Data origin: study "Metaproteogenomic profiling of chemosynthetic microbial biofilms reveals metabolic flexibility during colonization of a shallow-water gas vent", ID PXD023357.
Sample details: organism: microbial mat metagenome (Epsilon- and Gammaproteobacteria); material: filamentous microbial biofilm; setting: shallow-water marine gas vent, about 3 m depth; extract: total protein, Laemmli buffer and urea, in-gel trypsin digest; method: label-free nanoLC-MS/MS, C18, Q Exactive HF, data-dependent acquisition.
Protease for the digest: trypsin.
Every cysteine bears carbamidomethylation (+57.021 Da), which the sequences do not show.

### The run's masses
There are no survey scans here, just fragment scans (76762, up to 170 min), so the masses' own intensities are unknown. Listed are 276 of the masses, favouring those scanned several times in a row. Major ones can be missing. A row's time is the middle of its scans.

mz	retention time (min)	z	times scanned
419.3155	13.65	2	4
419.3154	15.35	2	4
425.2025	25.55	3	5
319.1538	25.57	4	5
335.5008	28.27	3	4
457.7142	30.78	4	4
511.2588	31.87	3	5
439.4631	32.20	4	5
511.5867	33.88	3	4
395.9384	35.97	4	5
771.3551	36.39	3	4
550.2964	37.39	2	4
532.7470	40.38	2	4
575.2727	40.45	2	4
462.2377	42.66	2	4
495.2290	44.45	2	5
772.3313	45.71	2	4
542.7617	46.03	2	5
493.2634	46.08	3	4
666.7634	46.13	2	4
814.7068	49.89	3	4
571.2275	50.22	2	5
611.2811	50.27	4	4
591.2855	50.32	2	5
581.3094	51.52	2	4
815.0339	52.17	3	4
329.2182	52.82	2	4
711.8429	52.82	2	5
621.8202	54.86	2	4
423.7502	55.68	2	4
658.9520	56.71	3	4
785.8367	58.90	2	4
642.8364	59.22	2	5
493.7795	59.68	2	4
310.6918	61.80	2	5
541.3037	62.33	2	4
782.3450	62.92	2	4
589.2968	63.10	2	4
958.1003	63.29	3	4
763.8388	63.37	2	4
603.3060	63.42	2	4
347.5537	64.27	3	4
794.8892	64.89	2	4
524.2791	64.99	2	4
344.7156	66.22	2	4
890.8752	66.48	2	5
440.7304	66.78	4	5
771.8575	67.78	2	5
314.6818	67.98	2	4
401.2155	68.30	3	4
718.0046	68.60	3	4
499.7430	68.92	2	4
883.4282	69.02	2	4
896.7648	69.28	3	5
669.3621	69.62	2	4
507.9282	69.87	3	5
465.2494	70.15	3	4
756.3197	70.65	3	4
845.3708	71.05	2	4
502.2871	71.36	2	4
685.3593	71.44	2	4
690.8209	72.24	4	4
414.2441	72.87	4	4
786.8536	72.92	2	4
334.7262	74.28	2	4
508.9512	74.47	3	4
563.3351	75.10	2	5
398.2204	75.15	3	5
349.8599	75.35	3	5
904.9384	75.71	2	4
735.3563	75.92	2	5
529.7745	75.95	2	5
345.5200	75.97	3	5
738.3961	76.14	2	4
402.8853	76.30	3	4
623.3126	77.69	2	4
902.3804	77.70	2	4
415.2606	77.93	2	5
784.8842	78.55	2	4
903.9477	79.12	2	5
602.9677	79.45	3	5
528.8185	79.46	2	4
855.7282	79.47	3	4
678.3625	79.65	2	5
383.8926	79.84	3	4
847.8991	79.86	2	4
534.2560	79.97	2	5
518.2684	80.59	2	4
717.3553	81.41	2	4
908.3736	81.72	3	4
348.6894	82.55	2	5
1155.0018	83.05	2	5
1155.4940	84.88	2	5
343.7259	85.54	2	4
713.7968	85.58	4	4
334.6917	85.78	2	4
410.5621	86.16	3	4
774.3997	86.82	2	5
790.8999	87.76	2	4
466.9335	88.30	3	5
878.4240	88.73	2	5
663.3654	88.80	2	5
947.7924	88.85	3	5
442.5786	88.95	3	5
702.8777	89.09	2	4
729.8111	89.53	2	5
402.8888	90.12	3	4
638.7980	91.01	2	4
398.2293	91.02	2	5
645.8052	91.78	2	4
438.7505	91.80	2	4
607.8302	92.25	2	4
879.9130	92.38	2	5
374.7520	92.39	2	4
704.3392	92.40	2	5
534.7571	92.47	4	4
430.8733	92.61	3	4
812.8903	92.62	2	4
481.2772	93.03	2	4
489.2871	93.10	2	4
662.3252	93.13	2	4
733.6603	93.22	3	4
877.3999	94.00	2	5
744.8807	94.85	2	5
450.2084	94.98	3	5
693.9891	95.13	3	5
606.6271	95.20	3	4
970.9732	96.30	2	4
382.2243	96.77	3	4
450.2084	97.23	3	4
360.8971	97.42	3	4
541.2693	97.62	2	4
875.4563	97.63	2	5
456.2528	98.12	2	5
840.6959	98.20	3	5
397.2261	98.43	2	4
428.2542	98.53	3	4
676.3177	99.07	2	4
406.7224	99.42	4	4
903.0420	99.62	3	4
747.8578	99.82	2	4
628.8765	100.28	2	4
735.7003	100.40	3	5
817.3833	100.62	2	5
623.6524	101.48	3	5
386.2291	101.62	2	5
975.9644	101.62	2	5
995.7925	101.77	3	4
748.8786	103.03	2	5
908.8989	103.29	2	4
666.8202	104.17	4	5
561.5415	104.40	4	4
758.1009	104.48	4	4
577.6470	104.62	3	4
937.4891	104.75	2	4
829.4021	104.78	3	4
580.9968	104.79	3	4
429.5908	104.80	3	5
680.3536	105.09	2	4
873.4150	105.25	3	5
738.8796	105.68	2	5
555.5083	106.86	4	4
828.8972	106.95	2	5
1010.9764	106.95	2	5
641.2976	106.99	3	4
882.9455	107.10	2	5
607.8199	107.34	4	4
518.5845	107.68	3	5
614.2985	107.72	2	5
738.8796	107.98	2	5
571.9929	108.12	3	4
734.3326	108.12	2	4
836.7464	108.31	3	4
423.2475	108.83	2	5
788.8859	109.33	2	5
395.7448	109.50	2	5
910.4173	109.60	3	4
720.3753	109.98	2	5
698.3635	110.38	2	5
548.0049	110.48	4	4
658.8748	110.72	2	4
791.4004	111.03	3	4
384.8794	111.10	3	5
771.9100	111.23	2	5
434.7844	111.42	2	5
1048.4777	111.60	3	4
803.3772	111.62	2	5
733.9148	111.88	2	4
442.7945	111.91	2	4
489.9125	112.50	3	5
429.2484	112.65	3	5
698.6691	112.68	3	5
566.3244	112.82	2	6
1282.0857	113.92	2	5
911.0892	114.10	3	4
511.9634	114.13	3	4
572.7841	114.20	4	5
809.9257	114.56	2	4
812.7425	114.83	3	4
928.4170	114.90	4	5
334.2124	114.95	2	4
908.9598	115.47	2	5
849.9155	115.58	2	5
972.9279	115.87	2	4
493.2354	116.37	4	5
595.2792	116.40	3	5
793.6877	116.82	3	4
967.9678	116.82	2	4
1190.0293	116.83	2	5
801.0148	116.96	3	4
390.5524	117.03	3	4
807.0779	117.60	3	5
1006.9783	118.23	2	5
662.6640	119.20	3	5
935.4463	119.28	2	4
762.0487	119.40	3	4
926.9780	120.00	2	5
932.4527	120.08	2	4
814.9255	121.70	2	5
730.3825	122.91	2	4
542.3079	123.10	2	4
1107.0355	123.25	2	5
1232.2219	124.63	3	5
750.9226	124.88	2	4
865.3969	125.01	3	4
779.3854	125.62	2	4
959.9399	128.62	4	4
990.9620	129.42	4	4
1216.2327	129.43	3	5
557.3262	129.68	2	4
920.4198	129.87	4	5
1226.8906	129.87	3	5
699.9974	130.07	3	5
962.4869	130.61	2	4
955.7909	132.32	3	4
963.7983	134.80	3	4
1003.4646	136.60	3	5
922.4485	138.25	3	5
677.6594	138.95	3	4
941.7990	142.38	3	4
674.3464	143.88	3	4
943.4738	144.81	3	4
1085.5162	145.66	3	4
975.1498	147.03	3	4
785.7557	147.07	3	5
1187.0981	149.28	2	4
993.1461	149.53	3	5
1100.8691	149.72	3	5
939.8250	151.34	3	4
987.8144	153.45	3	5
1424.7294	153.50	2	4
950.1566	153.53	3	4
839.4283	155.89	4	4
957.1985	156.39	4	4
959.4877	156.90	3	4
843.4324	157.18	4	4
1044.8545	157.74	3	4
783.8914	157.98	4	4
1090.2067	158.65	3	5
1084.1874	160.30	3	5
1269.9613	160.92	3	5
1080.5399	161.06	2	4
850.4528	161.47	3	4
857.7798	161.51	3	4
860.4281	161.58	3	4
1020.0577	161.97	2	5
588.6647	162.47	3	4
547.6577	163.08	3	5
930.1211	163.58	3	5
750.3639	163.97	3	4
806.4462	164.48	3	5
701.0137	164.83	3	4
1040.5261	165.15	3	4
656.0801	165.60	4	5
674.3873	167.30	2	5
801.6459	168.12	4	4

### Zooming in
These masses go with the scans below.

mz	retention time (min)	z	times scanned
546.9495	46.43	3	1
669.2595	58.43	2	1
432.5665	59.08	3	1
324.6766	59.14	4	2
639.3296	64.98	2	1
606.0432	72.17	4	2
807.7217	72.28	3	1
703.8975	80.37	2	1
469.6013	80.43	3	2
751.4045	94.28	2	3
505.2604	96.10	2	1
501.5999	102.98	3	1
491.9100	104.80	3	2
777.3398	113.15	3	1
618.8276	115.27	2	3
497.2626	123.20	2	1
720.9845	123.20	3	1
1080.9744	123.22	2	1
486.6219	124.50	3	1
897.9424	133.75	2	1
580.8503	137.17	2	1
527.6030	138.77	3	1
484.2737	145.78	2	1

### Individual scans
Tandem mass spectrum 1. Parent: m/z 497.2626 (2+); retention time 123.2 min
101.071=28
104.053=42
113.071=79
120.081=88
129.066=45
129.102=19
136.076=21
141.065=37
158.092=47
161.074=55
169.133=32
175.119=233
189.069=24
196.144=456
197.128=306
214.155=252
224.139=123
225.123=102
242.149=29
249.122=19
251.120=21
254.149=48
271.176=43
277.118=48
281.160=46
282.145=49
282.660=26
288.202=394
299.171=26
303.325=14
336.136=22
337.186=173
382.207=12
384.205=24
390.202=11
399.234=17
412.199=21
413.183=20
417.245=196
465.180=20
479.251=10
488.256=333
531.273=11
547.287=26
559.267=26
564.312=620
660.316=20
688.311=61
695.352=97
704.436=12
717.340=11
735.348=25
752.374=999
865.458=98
Assignments: y1 at 175.119, y2 at 288.202, y3 at 417.245, y4 at 564.312, y4^2+ at 282.660, y5 at 695.352, y6 at 752.374, y7 at 865.458, b2 at 242.149, b3 at 299.171, y1-NH3 at 158.092, y3-H2O at 399.234, y4-NH3 at 547.287, y6-NH3 at 735.348, b2-H2O at 224.139, b2-NH3 at 225.123, b3-H2O at 281.160, b3-NH3 at 282.145, b4-H2O at 412.199, b4-NH3 at 413.183, b5-H2O at 559.267, b6-H2O at 688.311, a1 at 101.071, a2 at 214.155, a3 at 271.176, precursor-H2O^2+ at 488.256, internal GM-CO at 161.074, internal GM at 189.069, internal FE-CO at 249.122, internal FE at 277.118, internal GMF at 336.136, internal FEL at 390.202, internal GMFE at 465.180, imm. M at 104.053, imm. F at 120.081
Ranked matches:
#1 QLGMFELR | firm, 99%

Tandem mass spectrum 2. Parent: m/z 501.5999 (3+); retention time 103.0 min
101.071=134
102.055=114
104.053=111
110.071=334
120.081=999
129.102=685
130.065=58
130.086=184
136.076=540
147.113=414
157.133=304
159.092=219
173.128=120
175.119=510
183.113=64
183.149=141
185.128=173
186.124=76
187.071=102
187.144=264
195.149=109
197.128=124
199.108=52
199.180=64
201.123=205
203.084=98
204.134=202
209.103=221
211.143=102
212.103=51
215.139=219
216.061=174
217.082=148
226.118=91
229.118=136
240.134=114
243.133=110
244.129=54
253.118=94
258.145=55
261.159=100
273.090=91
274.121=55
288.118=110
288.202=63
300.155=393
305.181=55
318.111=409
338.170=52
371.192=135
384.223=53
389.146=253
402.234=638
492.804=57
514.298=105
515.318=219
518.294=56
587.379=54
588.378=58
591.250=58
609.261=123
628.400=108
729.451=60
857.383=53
Assignments: y1 at 147.113, y2 at 204.134, y3 at 305.181, y4 at 402.234, y5 at 515.318, y6 at 628.400, y7 at 729.451, b2 at 209.103, y1-H2O at 129.102, y1-NH3 at 130.086, y2-H2O at 186.124, y4-H2O at 384.223, b6-H2O at 609.261, b8-H2O at 857.383, imm. H at 110.071, imm. F at 120.081
Ranked matches:
#1 AHN[Deamidated]TTTFTIIPTGK | good, 95%

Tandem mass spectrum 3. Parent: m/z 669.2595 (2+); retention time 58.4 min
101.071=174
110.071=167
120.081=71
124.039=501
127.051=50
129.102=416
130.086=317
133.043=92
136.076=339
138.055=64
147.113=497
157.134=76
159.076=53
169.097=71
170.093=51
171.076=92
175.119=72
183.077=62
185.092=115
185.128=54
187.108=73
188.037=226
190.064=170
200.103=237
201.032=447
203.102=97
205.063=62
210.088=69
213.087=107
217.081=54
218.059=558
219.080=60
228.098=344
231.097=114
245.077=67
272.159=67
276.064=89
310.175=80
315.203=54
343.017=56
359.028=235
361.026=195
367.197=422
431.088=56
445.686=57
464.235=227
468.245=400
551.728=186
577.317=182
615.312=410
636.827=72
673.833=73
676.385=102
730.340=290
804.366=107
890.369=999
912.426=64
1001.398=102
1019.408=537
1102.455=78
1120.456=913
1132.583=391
Assignments: y1 at 147.113, y2 at 310.175, y3 at 367.197, y4 at 468.245, y5 at 615.312, y6 at 730.340, y7 at 890.369, y7^2+ at 445.686, y8 at 1019.408, y9 at 1120.456, b2 at 218.059, y1-H2O at 129.102, y1-NH3 at 130.086, y8-H2O at 1001.398, y9-H2O at 1102.455, y9-H2O^2+ at 551.728, a2 at 190.064, internal TG at 159.076, internal TE-CO at 203.102, internal TE-H2O at 213.087, internal TE at 231.097, internal CD at 276.064, imm. F at 120.081, imm. C(cam) at 133.043, imm. Y at 136.076
Ranked matches:
#1 GCTECDFTGYK | firm, 99%

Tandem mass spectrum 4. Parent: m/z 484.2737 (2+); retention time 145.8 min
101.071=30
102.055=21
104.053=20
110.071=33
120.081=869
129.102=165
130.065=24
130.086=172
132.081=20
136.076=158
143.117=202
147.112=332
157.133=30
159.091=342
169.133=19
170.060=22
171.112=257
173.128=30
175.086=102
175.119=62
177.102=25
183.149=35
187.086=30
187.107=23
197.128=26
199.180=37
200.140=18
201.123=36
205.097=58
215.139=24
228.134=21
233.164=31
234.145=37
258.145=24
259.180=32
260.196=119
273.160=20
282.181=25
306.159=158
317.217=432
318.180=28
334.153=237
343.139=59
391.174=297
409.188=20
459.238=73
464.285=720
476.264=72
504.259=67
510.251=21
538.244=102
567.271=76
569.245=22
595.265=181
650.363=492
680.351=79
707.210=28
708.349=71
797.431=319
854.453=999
Assignments: y1 at 147.112, y2 at 260.196, y3 at 317.217, y4 at 464.285, y5 at 650.363, y6 at 797.431, y7 at 854.453, b2 at 171.112, b3 at 318.180, b4 at 504.259, b6 at 708.349, y1-H2O at 129.102, y1-NH3 at 130.086, a2 at 143.117, a4 at 476.264, a6 at 680.351, internal GF-CO at 177.102, internal GF at 205.097, internal FW-CO at 306.159, internal FW at 334.153, internal GFW at 391.174, internal GFWF at 538.244, imm. F at 120.081, imm. W at 159.091
Ranked matches:
#1 LGFWFGIK | firm, 99%

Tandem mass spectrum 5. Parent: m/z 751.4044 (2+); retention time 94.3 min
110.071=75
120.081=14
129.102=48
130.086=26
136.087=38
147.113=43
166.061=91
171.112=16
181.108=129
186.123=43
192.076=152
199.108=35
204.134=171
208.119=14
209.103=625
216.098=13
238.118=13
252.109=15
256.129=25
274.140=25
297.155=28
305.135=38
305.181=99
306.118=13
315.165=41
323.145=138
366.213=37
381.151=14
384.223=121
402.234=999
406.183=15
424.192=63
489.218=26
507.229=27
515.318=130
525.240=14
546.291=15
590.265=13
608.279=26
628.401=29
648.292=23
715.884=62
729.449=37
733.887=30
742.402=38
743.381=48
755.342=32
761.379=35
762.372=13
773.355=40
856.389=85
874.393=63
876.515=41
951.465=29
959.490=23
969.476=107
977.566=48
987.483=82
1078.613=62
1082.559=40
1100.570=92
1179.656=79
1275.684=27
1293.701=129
Compared with scan 2, the neutral mass is about 0.98 Da lighter. The peaks in common include scan 2's b2, y1, y2, y3, y4, y5, y6 and y7.
Assignments: y1 at 147.113, y2 at 204.134, y3 at 305.181, y4 at 402.234, y5 at 515.318, y6 at 628.401, y7 at 729.449, y8 at 876.515, y9 at 977.566, y10 at 1078.613, y11 at 1179.656, y12 at 1293.701, y13^2+ at 715.884, b2 at 209.103, b3 at 323.145, b4 at 424.192, b5 at 525.240, b7 at 773.355, b9 at 987.483, b10 at 1100.570, y1-H2O at 129.102, y1-NH3 at 130.086, y2-H2O at 186.123, y4-H2O at 384.223, y12-H2O at 1275.684, b3-H2O at 305.135, b3-NH3 at 306.118, b4-H2O at 406.183, b5-H2O at 507.229, b6-H2O at 608.279, b7-H2O at 755.342, b8-H2O at 856.389, b9-H2O at 969.476, b10-H2O at 1082.559, a2 at 181.108, a9 at 959.490, precursor-H2O^2+ at 742.402, internal PT-CO at 171.112, internal PT at 199.108, internal NT at 216.098, internal PTG-H2O at 238.118, internal HN at 252.109, internal PTG at 256.129, imm. H at 110.071, imm. F at 120.081
Ranked matches:
#1 AHNTTTFTIIPTGK | firm, 99%

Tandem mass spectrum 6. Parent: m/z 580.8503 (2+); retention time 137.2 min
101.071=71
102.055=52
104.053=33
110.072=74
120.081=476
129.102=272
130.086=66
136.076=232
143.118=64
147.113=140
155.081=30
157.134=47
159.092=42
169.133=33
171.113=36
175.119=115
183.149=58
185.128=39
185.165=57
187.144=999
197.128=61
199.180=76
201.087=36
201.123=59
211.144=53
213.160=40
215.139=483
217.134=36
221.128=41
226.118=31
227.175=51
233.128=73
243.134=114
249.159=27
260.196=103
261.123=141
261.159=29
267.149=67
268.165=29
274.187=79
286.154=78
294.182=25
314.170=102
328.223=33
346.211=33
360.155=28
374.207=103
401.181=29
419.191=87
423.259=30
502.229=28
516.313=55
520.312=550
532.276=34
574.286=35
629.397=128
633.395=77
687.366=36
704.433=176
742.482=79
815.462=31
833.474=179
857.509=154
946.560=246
Assignments: y1 at 147.113, y2 at 260.196, y3 at 423.259, y4 at 520.312, y5 at 633.395, y6 at 704.433, y7 at 833.474, y8 at 946.560, b2 at 215.139, b3 at 328.223, y1-H2O at 129.102, y1-NH3 at 130.086, y7-H2O at 815.462, b2-H2O at 197.128, a2 at 187.144, internal AL-CO at 157.134, internal LP-CO at 183.149, internal AL at 185.128, internal LL-CO at 199.180, internal EA at 201.087, internal LP at 211.144, internal LL at 227.175, internal PY-CO at 233.128, internal LE at 243.134, internal PY at 261.123, internal LEA at 314.170, internal LPY at 374.207, imm. E at 102.055, imm. Y at 136.076
Ranked matches:
#1 TLLEALPYIK | fair, 75%
#2 TLLEAIPYIK | speculative, 25%
Leucine and isoleucine cannot be told apart here.

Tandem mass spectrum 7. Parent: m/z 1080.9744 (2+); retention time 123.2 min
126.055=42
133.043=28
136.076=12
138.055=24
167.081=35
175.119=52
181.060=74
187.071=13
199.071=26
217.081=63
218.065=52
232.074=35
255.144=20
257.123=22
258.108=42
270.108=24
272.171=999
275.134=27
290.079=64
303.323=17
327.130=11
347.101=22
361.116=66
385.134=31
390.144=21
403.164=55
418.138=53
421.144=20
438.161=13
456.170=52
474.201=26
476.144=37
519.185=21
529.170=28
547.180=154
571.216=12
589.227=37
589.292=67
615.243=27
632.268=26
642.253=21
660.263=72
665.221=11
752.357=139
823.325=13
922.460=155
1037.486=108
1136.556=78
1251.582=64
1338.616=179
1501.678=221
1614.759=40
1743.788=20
Assignments: y1 at 175.119, y2 at 272.171, y5 at 589.292, y6 at 752.357, y8 at 922.460, y9 at 1037.486, y10 at 1136.556, y11 at 1251.582, y12 at 1338.616, y13 at 1501.678, y14 at 1614.759, y15 at 1743.788, b2 at 187.071, b3 at 258.108, b4 at 418.138, b5 at 547.180, b6 at 660.263, b7 at 823.325, y2-NH3 at 255.144, b5-H2O at 529.170, b6-H2O at 642.253, a4 at 390.144, a5 at 519.185, a6 at 632.268, internal TD-H2O at 199.071, internal TD at 217.081, internal AC at 232.074, internal CE at 290.079, internal DAC at 347.101, internal ACE at 361.116, internal CEI at 403.164, internal ACEI at 474.201, internal DACE at 476.144, imm. C(cam) at 133.043, imm. Y at 136.076
Ranked matches:
#1 ADACEIYSDVDGIYTTDPR | firm, 99%

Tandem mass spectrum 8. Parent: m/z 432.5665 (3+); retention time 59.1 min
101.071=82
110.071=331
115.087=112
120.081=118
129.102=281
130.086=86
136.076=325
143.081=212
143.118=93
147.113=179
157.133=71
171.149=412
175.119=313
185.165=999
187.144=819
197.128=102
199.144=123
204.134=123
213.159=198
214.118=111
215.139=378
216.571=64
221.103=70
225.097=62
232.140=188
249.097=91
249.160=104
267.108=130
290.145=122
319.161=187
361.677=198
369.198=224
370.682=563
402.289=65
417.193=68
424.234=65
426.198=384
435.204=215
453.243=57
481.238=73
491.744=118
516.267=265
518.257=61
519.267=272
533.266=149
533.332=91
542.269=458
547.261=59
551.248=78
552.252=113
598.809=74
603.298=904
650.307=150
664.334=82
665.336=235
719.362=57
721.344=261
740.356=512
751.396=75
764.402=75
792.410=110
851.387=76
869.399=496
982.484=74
Assignments: y1 at 175.119, y2 at 232.140, y3 at 369.198, y4 at 516.267, y5 at 603.298, y6 at 740.356, y6^2+ at 370.682, y7 at 869.399, y7^2+ at 435.204, y8 at 982.484, y8^2+ at 491.744, y9^2+ at 542.269, y10^2+ at 598.809, b2 at 213.159, y6-H2O^2+ at 361.677, y7-H2O at 851.387, y7-H2O^2+ at 426.198, y9-H2O^2+ at 533.266, a2 at 185.165, internal IT-CO at 187.144, internal IT-H2O at 197.128, internal IT at 215.139, internal HS at 225.097, internal EH-H2O at 249.097, internal EH at 267.108, internal TLEH at 481.238, imm. H at 110.071, imm. F at 120.081
Ranked matches:
#1 VITLEHSFHGR | firm, 99%

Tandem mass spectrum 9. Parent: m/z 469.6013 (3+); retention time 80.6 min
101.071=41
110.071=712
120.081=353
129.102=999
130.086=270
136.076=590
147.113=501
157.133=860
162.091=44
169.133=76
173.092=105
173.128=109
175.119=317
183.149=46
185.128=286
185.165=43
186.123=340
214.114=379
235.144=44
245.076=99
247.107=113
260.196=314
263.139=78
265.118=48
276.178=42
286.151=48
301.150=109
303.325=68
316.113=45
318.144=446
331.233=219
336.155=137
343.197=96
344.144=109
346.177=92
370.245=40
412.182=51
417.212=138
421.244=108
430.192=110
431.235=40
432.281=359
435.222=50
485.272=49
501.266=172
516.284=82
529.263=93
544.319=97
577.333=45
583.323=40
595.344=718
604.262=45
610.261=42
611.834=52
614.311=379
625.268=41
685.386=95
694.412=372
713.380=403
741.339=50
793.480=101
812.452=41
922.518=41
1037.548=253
Assignments: y1 at 147.113, y2 at 260.196, y3 at 331.233, y4 at 432.281, y5 at 595.344, y6 at 694.412, y7 at 793.480, y8 at 922.518, y9 at 1037.548, y10^2+ at 583.323, y11^2+ at 611.834, b2 at 185.128, b4 at 370.245, b5 at 485.272, b6 at 614.311, b7 at 713.380, b8 at 812.452, y1-H2O at 129.102, y1-NH3 at 130.086, y5-H2O at 577.333, a2 at 157.133, a7 at 685.386, internal TA at 173.092, internal GK at 186.123, internal VY-CO at 235.144, internal DE at 245.076, internal YT-H2O at 247.107, internal VY at 263.139, internal YT at 265.118, internal GKD at 301.150, internal YTA-H2O at 318.144, internal YTA at 336.155, internal DEV at 344.144, internal GKDE at 430.192, internal VYTA at 435.222, imm. Y at 136.076
Ranked matches:
#1 ALGKDEVVYTAIK | firm, 99%

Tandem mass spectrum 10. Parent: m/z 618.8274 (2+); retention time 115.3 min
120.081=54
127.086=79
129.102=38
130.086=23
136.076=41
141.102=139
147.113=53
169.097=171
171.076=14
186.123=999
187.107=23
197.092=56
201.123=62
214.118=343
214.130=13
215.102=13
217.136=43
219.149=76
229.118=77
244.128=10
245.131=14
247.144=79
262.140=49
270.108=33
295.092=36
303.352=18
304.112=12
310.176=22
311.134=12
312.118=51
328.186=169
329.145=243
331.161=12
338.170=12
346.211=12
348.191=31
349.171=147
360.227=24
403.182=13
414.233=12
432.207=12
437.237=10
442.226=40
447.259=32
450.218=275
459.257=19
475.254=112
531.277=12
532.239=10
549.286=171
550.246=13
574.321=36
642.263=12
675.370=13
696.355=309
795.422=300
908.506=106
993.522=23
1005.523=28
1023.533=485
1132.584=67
Assignments: none made
Ranked matches: no peptide assigned

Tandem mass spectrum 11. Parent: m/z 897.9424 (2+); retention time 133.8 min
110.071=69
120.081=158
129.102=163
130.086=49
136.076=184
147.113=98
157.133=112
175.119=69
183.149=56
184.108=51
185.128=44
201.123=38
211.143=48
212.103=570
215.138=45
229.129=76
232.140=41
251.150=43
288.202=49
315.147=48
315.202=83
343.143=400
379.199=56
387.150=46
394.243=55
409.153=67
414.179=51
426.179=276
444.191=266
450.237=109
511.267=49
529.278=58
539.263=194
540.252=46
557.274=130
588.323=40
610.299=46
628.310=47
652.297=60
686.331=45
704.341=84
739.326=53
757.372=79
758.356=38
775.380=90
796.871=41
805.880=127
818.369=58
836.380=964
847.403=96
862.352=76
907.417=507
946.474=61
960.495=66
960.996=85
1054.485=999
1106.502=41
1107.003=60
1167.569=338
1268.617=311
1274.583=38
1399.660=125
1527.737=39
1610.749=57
Assignments: y1 at 147.113, y3 at 379.199, y4 at 450.237, y6 at 652.297, y7 at 739.326, y8 at 836.380, y9 at 907.417, y10 at 1054.485, y11 at 1167.569, y12 at 1268.617, y13 at 1399.660, y15 at 1610.749, y15^2+ at 805.880, b2 at 185.128, b6 at 628.310, y1-H2O at 129.102, y1-NH3 at 130.086, y8-H2O at 818.369, y15-H2O^2+ at 796.871, b6-H2O at 610.299, a2 at 157.133, internal IP-CO at 183.149, internal PN-CO at 184.108, internal IP at 211.143, internal PN at 212.103, internal TI at 215.138, internal PNM at 343.143, internal PSSN[Deamidated] at 387.150, internal PNMT at 444.191, internal PNMTI at 557.274, internal PNMTIF at 704.341, imm. F at 120.081
Ranked matches:
#1 AIPNMTIFAPSSN[Deamidated]ATMK | good, 95%

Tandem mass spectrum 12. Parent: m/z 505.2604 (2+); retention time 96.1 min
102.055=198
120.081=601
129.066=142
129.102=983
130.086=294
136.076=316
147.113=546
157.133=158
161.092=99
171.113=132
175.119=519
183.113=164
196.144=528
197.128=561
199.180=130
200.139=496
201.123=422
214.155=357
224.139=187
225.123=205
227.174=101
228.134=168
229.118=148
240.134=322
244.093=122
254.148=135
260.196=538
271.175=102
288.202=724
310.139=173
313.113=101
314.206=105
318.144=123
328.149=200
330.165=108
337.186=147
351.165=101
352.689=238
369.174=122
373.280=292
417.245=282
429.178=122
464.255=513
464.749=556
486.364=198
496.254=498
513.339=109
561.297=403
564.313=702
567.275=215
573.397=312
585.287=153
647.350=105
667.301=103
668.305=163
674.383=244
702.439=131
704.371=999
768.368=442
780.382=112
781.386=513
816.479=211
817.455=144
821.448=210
Relative to scan 1, the neutral mass is about 16.00 Da heavier. Shared peaks include scan 1's y1, y2, y3 and y4. Moved by the same mass: that scan's y6 to 768.368.
Assignments: y1 at 175.119, y2 at 288.202, y3 at 417.245, y4 at 564.313, y6 at 768.368, y5-CH4SO at 647.350, y6-CH4SO at 704.371, y7-CH4SO at 817.455, b2-H2O at 224.139, b2-NH3 at 225.123, b4-NH3 at 429.178, a2 at 214.155, a3 at 271.175, precursor-H2O^2+ at 496.254, imm. E at 102.055, imm. F at 120.081
Ranked matches:
#1 QLGM[Oxidation]FELR | firm, 99%

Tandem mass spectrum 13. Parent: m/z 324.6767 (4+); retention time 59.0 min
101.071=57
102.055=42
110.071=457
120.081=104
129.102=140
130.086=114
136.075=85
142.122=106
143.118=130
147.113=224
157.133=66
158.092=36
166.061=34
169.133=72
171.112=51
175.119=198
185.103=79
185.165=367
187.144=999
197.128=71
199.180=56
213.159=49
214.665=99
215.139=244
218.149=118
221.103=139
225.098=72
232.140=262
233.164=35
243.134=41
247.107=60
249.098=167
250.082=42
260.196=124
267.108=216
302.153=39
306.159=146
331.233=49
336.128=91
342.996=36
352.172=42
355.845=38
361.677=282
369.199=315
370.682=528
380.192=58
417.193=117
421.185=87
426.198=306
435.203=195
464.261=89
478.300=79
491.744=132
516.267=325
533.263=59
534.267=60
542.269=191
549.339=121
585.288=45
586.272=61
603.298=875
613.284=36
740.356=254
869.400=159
Same neutral mass as scan 8, at another charge and at about the same time. Recurring here: that scan's y4, y5, y6, y6^2+, y7, y7^2+, y8^2+ and y9^2+.
Assignments: y1 at 175.119, y2 at 232.140, y3 at 369.199, y3^2+ at 185.103, y4 at 516.267, y5 at 603.298, y5^2+ at 302.153, y6 at 740.356, y6^2+ at 370.682, y7 at 869.400, y7^2+ at 435.203, y8^2+ at 491.744, y9^2+ at 542.269, b2 at 213.159, y1-NH3 at 158.092, y3-NH3 at 352.172, y5-H2O at 585.288, y5-NH3 at 586.272, y6-H2O^2+ at 361.677, y7-H2O^2+ at 426.198, y9-H2O^2+ at 533.263, a2 at 185.165, internal IT-CO at 187.144, internal IT-H2O at 197.128, internal IT at 215.139, internal HS at 225.098, internal LE at 243.134, internal EH-H2O at 249.098, internal EH at 267.108, internal LEH at 380.192, imm. E at 102.055, imm. H at 110.071, imm. F at 120.081
Ranked matches:
#1 VITLEHSFHGR | firm, 99%

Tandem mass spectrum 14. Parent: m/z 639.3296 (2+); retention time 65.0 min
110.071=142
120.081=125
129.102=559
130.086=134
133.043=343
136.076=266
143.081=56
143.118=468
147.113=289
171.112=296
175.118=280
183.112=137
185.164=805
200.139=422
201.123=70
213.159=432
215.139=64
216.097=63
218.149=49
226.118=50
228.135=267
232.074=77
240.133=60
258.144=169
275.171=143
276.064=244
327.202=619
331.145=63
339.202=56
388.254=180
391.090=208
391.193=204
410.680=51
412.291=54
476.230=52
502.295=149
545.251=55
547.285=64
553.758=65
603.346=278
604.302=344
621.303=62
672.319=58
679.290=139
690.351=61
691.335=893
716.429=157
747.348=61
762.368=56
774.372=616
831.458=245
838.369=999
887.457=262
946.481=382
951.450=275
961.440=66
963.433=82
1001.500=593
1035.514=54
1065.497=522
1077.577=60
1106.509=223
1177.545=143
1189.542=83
Assignments: y1 at 175.118, y3 at 391.193, y5 at 547.285, y6 at 604.302, y7 at 691.335, y8 at 838.369, y9 at 951.450, y9^2+ at 476.230, y10 at 1065.497, b2 at 213.159, b3 at 327.202, b9 at 887.457, y8-CH4SO at 774.372, y8-H2O^2+ at 410.680, y10-CH4SO at 1001.500, a2 at 185.164
Ranked matches:
#1 VINIM[Oxidation]SGGVSER | firm, 99%

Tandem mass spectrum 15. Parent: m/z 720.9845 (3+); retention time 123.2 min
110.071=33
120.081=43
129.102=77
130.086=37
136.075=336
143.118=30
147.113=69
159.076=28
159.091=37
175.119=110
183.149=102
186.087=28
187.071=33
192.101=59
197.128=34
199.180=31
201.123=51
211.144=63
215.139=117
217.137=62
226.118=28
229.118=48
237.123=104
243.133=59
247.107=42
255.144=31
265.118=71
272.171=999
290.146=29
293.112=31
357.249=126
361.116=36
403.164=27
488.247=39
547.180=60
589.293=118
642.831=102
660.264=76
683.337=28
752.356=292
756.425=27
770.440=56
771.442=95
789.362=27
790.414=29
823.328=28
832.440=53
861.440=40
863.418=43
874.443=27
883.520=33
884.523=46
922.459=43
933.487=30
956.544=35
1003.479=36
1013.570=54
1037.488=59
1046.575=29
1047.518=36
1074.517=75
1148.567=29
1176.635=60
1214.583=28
The same neutral mass as scan 7, in a different charge state and at about the same time. Shared peaks include that scan's b6, b7, y1, y2, y5, y6, y8 and y9.
Assignments: y1 at 175.119, y2 at 272.171, y4 at 488.247, y5 at 589.293, y6 at 752.356, y8 at 922.459, y9 at 1037.488, b2 at 187.071, b5 at 547.180, b6 at 660.264, b7 at 823.328, y2-NH3 at 255.144, a2 at 159.076, internal EI-CO at 215.139, internal YT-CO at 237.123, internal EI at 243.133, internal YT-H2O at 247.107, internal YT at 265.118, internal ACE at 361.116, internal CEI at 403.164, imm. Y at 136.075
Ranked matches:
#1 ADACEIYSDVDGIYTTDPR | firm, 99%

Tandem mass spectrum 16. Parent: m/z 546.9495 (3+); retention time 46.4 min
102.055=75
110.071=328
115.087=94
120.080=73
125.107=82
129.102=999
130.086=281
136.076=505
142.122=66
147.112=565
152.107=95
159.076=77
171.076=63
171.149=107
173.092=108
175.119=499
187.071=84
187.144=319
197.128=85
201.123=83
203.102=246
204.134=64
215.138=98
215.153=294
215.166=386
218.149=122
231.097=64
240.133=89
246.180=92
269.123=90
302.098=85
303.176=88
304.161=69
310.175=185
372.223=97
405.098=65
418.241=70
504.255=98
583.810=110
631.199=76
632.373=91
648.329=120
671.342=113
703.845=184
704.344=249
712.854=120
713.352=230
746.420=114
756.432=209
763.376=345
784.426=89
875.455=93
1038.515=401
Assignments: y1 at 147.112, y3 at 418.241, y5 at 632.373, y6 at 746.420, y7 at 875.455, y8 at 1038.515, y9^2+ at 583.810, y10^2+ at 648.329, y11^2+ at 712.854, y12^2+ at 763.376, b2 at 215.138, y1-H2O at 129.102, y1-NH3 at 130.086, y11-H2O^2+ at 703.845, y11-NH3^2+ at 704.344, b2-H2O at 197.128, a2 at 187.144, imm. E at 102.055, imm. Y at 136.076
Ranked matches:
#1 LTEEKYENTIDRK | firm, 99%

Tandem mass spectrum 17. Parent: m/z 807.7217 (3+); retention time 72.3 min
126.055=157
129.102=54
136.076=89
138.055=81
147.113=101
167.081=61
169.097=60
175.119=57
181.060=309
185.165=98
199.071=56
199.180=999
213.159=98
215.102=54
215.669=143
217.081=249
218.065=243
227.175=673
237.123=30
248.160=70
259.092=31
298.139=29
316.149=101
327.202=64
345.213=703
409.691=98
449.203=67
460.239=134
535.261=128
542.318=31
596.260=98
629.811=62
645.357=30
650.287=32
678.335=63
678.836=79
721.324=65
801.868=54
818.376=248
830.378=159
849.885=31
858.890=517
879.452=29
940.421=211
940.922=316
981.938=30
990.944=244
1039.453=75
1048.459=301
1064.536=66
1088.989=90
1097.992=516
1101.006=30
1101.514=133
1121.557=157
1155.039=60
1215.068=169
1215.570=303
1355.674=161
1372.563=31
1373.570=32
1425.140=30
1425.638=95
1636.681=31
Assignments: y1 at 147.113, y2 at 248.160, y3 at 345.213, y4 at 460.239, y6 at 645.357, y8 at 879.452, y11 at 1064.536, y12 at 1121.557, y13^2+ at 629.811, y14 at 1355.674, y14^2+ at 678.335, y16^2+ at 801.868, y17^2+ at 830.378, y18^2+ at 858.890, y19^2+ at 940.421, y20^2+ at 990.944, y21^2+ at 1048.459, y22^2+ at 1097.992, b2 at 227.175, b5 at 542.318, y1-H2O at 129.102, y3-H2O at 327.202, y18-H2O^2+ at 849.885, y20-H2O^2+ at 981.938, y21-H2O^2+ at 1039.453, y22-H2O^2+ at 1088.989, a2 at 199.180, internal IV-CO at 185.165, internal DT-H2O at 199.071, internal IV at 213.159, internal VD at 215.102, internal DT at 217.081, internal VDT-H2O at 298.139, internal VDT at 316.149, imm. Y at 136.076, y14^2+ iso1 at 678.836, y19^2+ iso1 at 940.922
Ranked matches:
#1 IIVDTYGGSCPHGGGAFSGKDPTK | firm, 99%

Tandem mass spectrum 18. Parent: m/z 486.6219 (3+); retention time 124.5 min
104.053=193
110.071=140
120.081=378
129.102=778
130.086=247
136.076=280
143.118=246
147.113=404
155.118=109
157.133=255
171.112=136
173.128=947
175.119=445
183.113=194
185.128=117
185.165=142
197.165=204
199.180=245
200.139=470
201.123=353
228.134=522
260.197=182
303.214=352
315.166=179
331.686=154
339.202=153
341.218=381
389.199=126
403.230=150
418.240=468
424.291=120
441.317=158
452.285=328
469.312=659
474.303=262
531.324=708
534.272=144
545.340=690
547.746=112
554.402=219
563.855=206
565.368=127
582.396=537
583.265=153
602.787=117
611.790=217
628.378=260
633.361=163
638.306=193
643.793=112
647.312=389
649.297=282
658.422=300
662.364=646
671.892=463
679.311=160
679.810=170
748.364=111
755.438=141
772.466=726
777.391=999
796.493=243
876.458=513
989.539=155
Assignments: y1 at 147.113, y2 at 303.214, y3 at 418.240, y4 at 531.324, y5 at 662.364, y5^2+ at 331.686, y6 at 777.391, y6^2+ at 389.199, y7 at 876.458, y8 at 989.539, b4 at 469.312, b5 at 582.396, b7 at 796.493, y1-H2O at 129.102, y1-NH3 at 130.086, b3-NH3 at 339.202, b4-NH3 at 452.285, b5-NH3 at 565.368, a4 at 441.317, a5 at 554.402, internal INL at 341.218, imm. M at 104.053
Ranked matches:
#1 KINLIVDMIDRK | firm, 99%

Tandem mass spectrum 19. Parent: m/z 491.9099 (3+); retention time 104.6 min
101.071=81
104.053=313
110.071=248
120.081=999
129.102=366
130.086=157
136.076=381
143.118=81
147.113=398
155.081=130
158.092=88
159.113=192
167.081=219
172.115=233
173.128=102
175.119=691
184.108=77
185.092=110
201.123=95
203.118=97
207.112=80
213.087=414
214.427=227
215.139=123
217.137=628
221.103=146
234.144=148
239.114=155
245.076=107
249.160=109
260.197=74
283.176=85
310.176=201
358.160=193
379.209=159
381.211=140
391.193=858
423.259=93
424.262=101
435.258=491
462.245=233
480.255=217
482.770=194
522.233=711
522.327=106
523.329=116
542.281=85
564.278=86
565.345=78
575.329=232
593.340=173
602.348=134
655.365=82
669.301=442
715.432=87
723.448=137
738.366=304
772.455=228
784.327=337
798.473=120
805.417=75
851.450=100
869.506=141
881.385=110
Assignments: y1 at 175.119, y3 at 391.193, y4 at 522.233, y5 at 669.301, y6 at 784.327, y7 at 881.385, b3 at 379.209, b4 at 480.255, b5 at 593.340, b7 at 805.417, y1-NH3 at 158.092, b4-H2O at 462.245, b5-H2O at 575.329, a5 at 565.345, internal PD-CO at 185.092, internal PD at 213.087, internal TL at 215.139, internal HT-H2O at 221.103, internal HT at 239.114, imm. Q at 101.071, imm. M at 104.053, imm. H at 110.071, imm. F at 120.081
Ranked matches:
#1 LQHTLPDFMTDR | firm, 99%

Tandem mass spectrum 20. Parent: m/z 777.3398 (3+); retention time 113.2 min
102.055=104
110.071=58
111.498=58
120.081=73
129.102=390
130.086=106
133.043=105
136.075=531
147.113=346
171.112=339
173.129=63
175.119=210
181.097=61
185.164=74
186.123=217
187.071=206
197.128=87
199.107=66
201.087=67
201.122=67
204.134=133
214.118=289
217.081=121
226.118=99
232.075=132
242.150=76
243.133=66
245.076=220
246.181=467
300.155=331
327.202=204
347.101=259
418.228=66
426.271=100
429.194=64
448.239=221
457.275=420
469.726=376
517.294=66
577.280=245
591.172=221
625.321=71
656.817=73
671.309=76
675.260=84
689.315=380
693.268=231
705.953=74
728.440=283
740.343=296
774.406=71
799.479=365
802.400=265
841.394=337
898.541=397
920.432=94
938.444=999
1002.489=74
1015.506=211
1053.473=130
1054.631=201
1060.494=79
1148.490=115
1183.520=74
Assignments: y1 at 147.113, y2 at 246.181, y4 at 448.239, y5 at 577.280, y6 at 740.343, y7 at 841.394, y8 at 938.444, y8^2+ at 469.726, y9 at 1053.473, b2 at 171.112, b3 at 300.155, b6 at 689.315, b7 at 802.400, b10 at 1148.490, y1-H2O at 129.102, y1-NH3 at 130.086, y8-H2O at 920.432, b6-CH4SO at 625.321, b6-H2O at 671.309, a7 at 774.406, internal PT-H2O at 181.097, internal GE at 187.071, internal PT at 199.107, internal ES at 217.081, internal CA at 232.075, internal EL at 243.133, internal DE at 245.076, internal CAD at 347.101, internal GELE at 429.194, internal PTYESD at 693.268, imm. E at 102.055, imm. C(cam) at 133.043, imm. Y at 136.075
Ranked matches:
#1 LGELEM[Oxidation]ICADEDPTYESDVK | firm, 99%

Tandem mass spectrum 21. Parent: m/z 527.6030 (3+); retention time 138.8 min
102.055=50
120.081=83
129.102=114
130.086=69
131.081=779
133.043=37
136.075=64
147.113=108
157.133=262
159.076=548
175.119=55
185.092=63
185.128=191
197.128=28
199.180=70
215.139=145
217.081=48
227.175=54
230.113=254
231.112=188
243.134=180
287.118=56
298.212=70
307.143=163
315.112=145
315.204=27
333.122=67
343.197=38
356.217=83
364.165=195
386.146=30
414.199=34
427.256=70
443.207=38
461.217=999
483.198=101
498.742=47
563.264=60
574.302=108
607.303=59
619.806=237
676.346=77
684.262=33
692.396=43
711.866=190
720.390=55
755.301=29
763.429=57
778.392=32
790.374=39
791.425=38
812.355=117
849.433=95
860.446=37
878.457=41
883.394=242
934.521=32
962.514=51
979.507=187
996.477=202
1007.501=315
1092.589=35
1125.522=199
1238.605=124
Assignments: none made
Ranked matches: no confident match

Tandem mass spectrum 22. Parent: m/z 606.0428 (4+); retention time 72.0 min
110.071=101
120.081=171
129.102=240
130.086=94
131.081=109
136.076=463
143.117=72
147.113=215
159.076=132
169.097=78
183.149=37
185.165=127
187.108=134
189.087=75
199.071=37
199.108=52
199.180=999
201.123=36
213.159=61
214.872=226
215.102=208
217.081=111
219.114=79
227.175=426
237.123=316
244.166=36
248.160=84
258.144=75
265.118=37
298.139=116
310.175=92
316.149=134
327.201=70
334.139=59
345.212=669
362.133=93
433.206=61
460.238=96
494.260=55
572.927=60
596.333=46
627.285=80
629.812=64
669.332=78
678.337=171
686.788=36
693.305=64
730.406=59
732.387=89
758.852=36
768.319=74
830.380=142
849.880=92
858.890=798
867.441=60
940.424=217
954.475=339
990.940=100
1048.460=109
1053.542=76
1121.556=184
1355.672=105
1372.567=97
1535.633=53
Same neutral mass as scan 17, at another charge and at about the same time. The peaks in common include scan 17's y13^2+, y14, y14^2+, y17^2+, y18^2+, y19^2+, y20^2+ and y21^2+.
Assignments: y1 at 147.113, y2 at 248.160, y3 at 345.212, y4 at 460.238, y7 at 732.387, y12 at 1121.556, y13^2+ at 629.812, y14 at 1355.672, y14^2+ at 678.337, y17^2+ at 830.380, y18^2+ at 858.890, y18^3+ at 572.927, y19^2+ at 940.424, y19^3+ at 627.285, y20^2+ at 990.940, y21^2+ at 1048.460, b2 at 227.175, y1-H2O at 129.102, y1-NH3 at 130.086, y3-H2O at 327.201, y14-H2O^2+ at 669.332, y18-H2O^2+ at 849.880, a2 at 199.180, internal IV-CO at 185.165, internal VD-CO at 187.108, internal DT-CO at 189.087, internal DT-H2O at 199.071, internal PT at 199.108, internal IV at 213.159, internal VD at 215.102, internal DT at 217.081, internal AF at 219.114, internal TY-CO at 237.123, internal TY at 265.118, internal VDT-H2O at 298.139, internal VDT at 316.149, imm. H at 110.071, imm. F at 120.081, imm. Y at 136.076
Ranked matches:
#1 IIVDTYGGSCPHGGGAFSGKDPTK | firm, 99%

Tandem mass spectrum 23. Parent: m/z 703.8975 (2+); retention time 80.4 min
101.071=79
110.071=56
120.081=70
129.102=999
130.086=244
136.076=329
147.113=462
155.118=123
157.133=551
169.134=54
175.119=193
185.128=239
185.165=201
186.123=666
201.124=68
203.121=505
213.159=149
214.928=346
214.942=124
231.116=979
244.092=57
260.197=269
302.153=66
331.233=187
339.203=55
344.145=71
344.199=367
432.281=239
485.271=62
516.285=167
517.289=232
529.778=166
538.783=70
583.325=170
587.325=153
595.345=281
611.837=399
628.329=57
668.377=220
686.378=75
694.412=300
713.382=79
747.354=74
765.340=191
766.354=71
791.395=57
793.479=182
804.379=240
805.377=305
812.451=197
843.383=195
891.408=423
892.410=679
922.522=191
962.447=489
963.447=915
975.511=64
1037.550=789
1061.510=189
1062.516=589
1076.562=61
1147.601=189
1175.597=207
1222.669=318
Same neutral mass as scan 9, in a different charge state and at about the same time. The peaks in common include scan 9's y4, y5, y6, y7, y8, y9, y10^2+ and y11^2+.
Assignments: y1 at 147.113, y2 at 260.197, y3 at 331.233, y4 at 432.281, y5 at 595.345, y6 at 694.412, y7 at 793.479, y8 at 922.522, y9 at 1037.550, y10^2+ at 583.325, y11 at 1222.669, y11^2+ at 611.837, y12^2+ at 668.377, b2 at 185.128, b5 at 485.271, b7 at 713.382, b8 at 812.451, b9 at 975.511, b10 at 1076.562, b10^2+ at 538.783, b11 at 1147.601, y1-H2O at 129.102, y1-NH3 at 130.086, b10-H2O^2+ at 529.778, a2 at 157.133, internal DEV at 344.145, imm. Y at 136.076
Ranked matches:
#1 ALGKDEVVYTAIK | firm, 99%
Likely interfering peptide: VMIVASGCAAAQAR (2+), giving y1 at 175.119, b2 at 231.116, b3 at 344.199, y5 at 516.285, y6 at 587.325, y7 at 747.354, y8 at 804.379, y9 at 891.408, y10 at 962.447, y11 at 1061.510

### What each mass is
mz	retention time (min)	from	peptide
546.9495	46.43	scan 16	LTEEKYENTIDRK
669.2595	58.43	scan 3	GCTECDFTGYK
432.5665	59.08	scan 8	VITLEHSFHGR
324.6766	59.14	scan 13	VITLEHSFHGR
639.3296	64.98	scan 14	VINIM[Oxidation]SGGVSER
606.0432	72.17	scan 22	IIVDTYGGSCPHGGGAFSGKDPTK
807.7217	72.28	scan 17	IIVDTYGGSCPHGGGAFSGKDPTK
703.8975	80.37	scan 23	ALGKDEVVYTAIK
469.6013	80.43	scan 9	ALGKDEVVYTAIK
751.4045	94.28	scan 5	AHNTTTFTIIPTGK
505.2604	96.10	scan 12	QLGM[Oxidation]FELR
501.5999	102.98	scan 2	AHN[Deamidated]TTTFTIIPTGK
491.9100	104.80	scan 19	LQHTLPDFMTDR
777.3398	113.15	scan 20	LGELEM[Oxidation]ICADEDPTYESDVK
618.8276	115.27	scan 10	unknown
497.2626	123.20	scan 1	QLGMFELR
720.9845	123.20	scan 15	ADACEIYSDVDGIYTTDPR
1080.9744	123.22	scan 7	ADACEIYSDVDGIYTTDPR
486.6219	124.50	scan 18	KINLIVDMIDRK
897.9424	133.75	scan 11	AIPNMTIFAPSSN[Deamidated]ATMK
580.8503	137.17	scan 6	TLLEALPYIK (I or L uncertain)
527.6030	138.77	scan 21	unknown
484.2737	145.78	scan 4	LGFWFGIK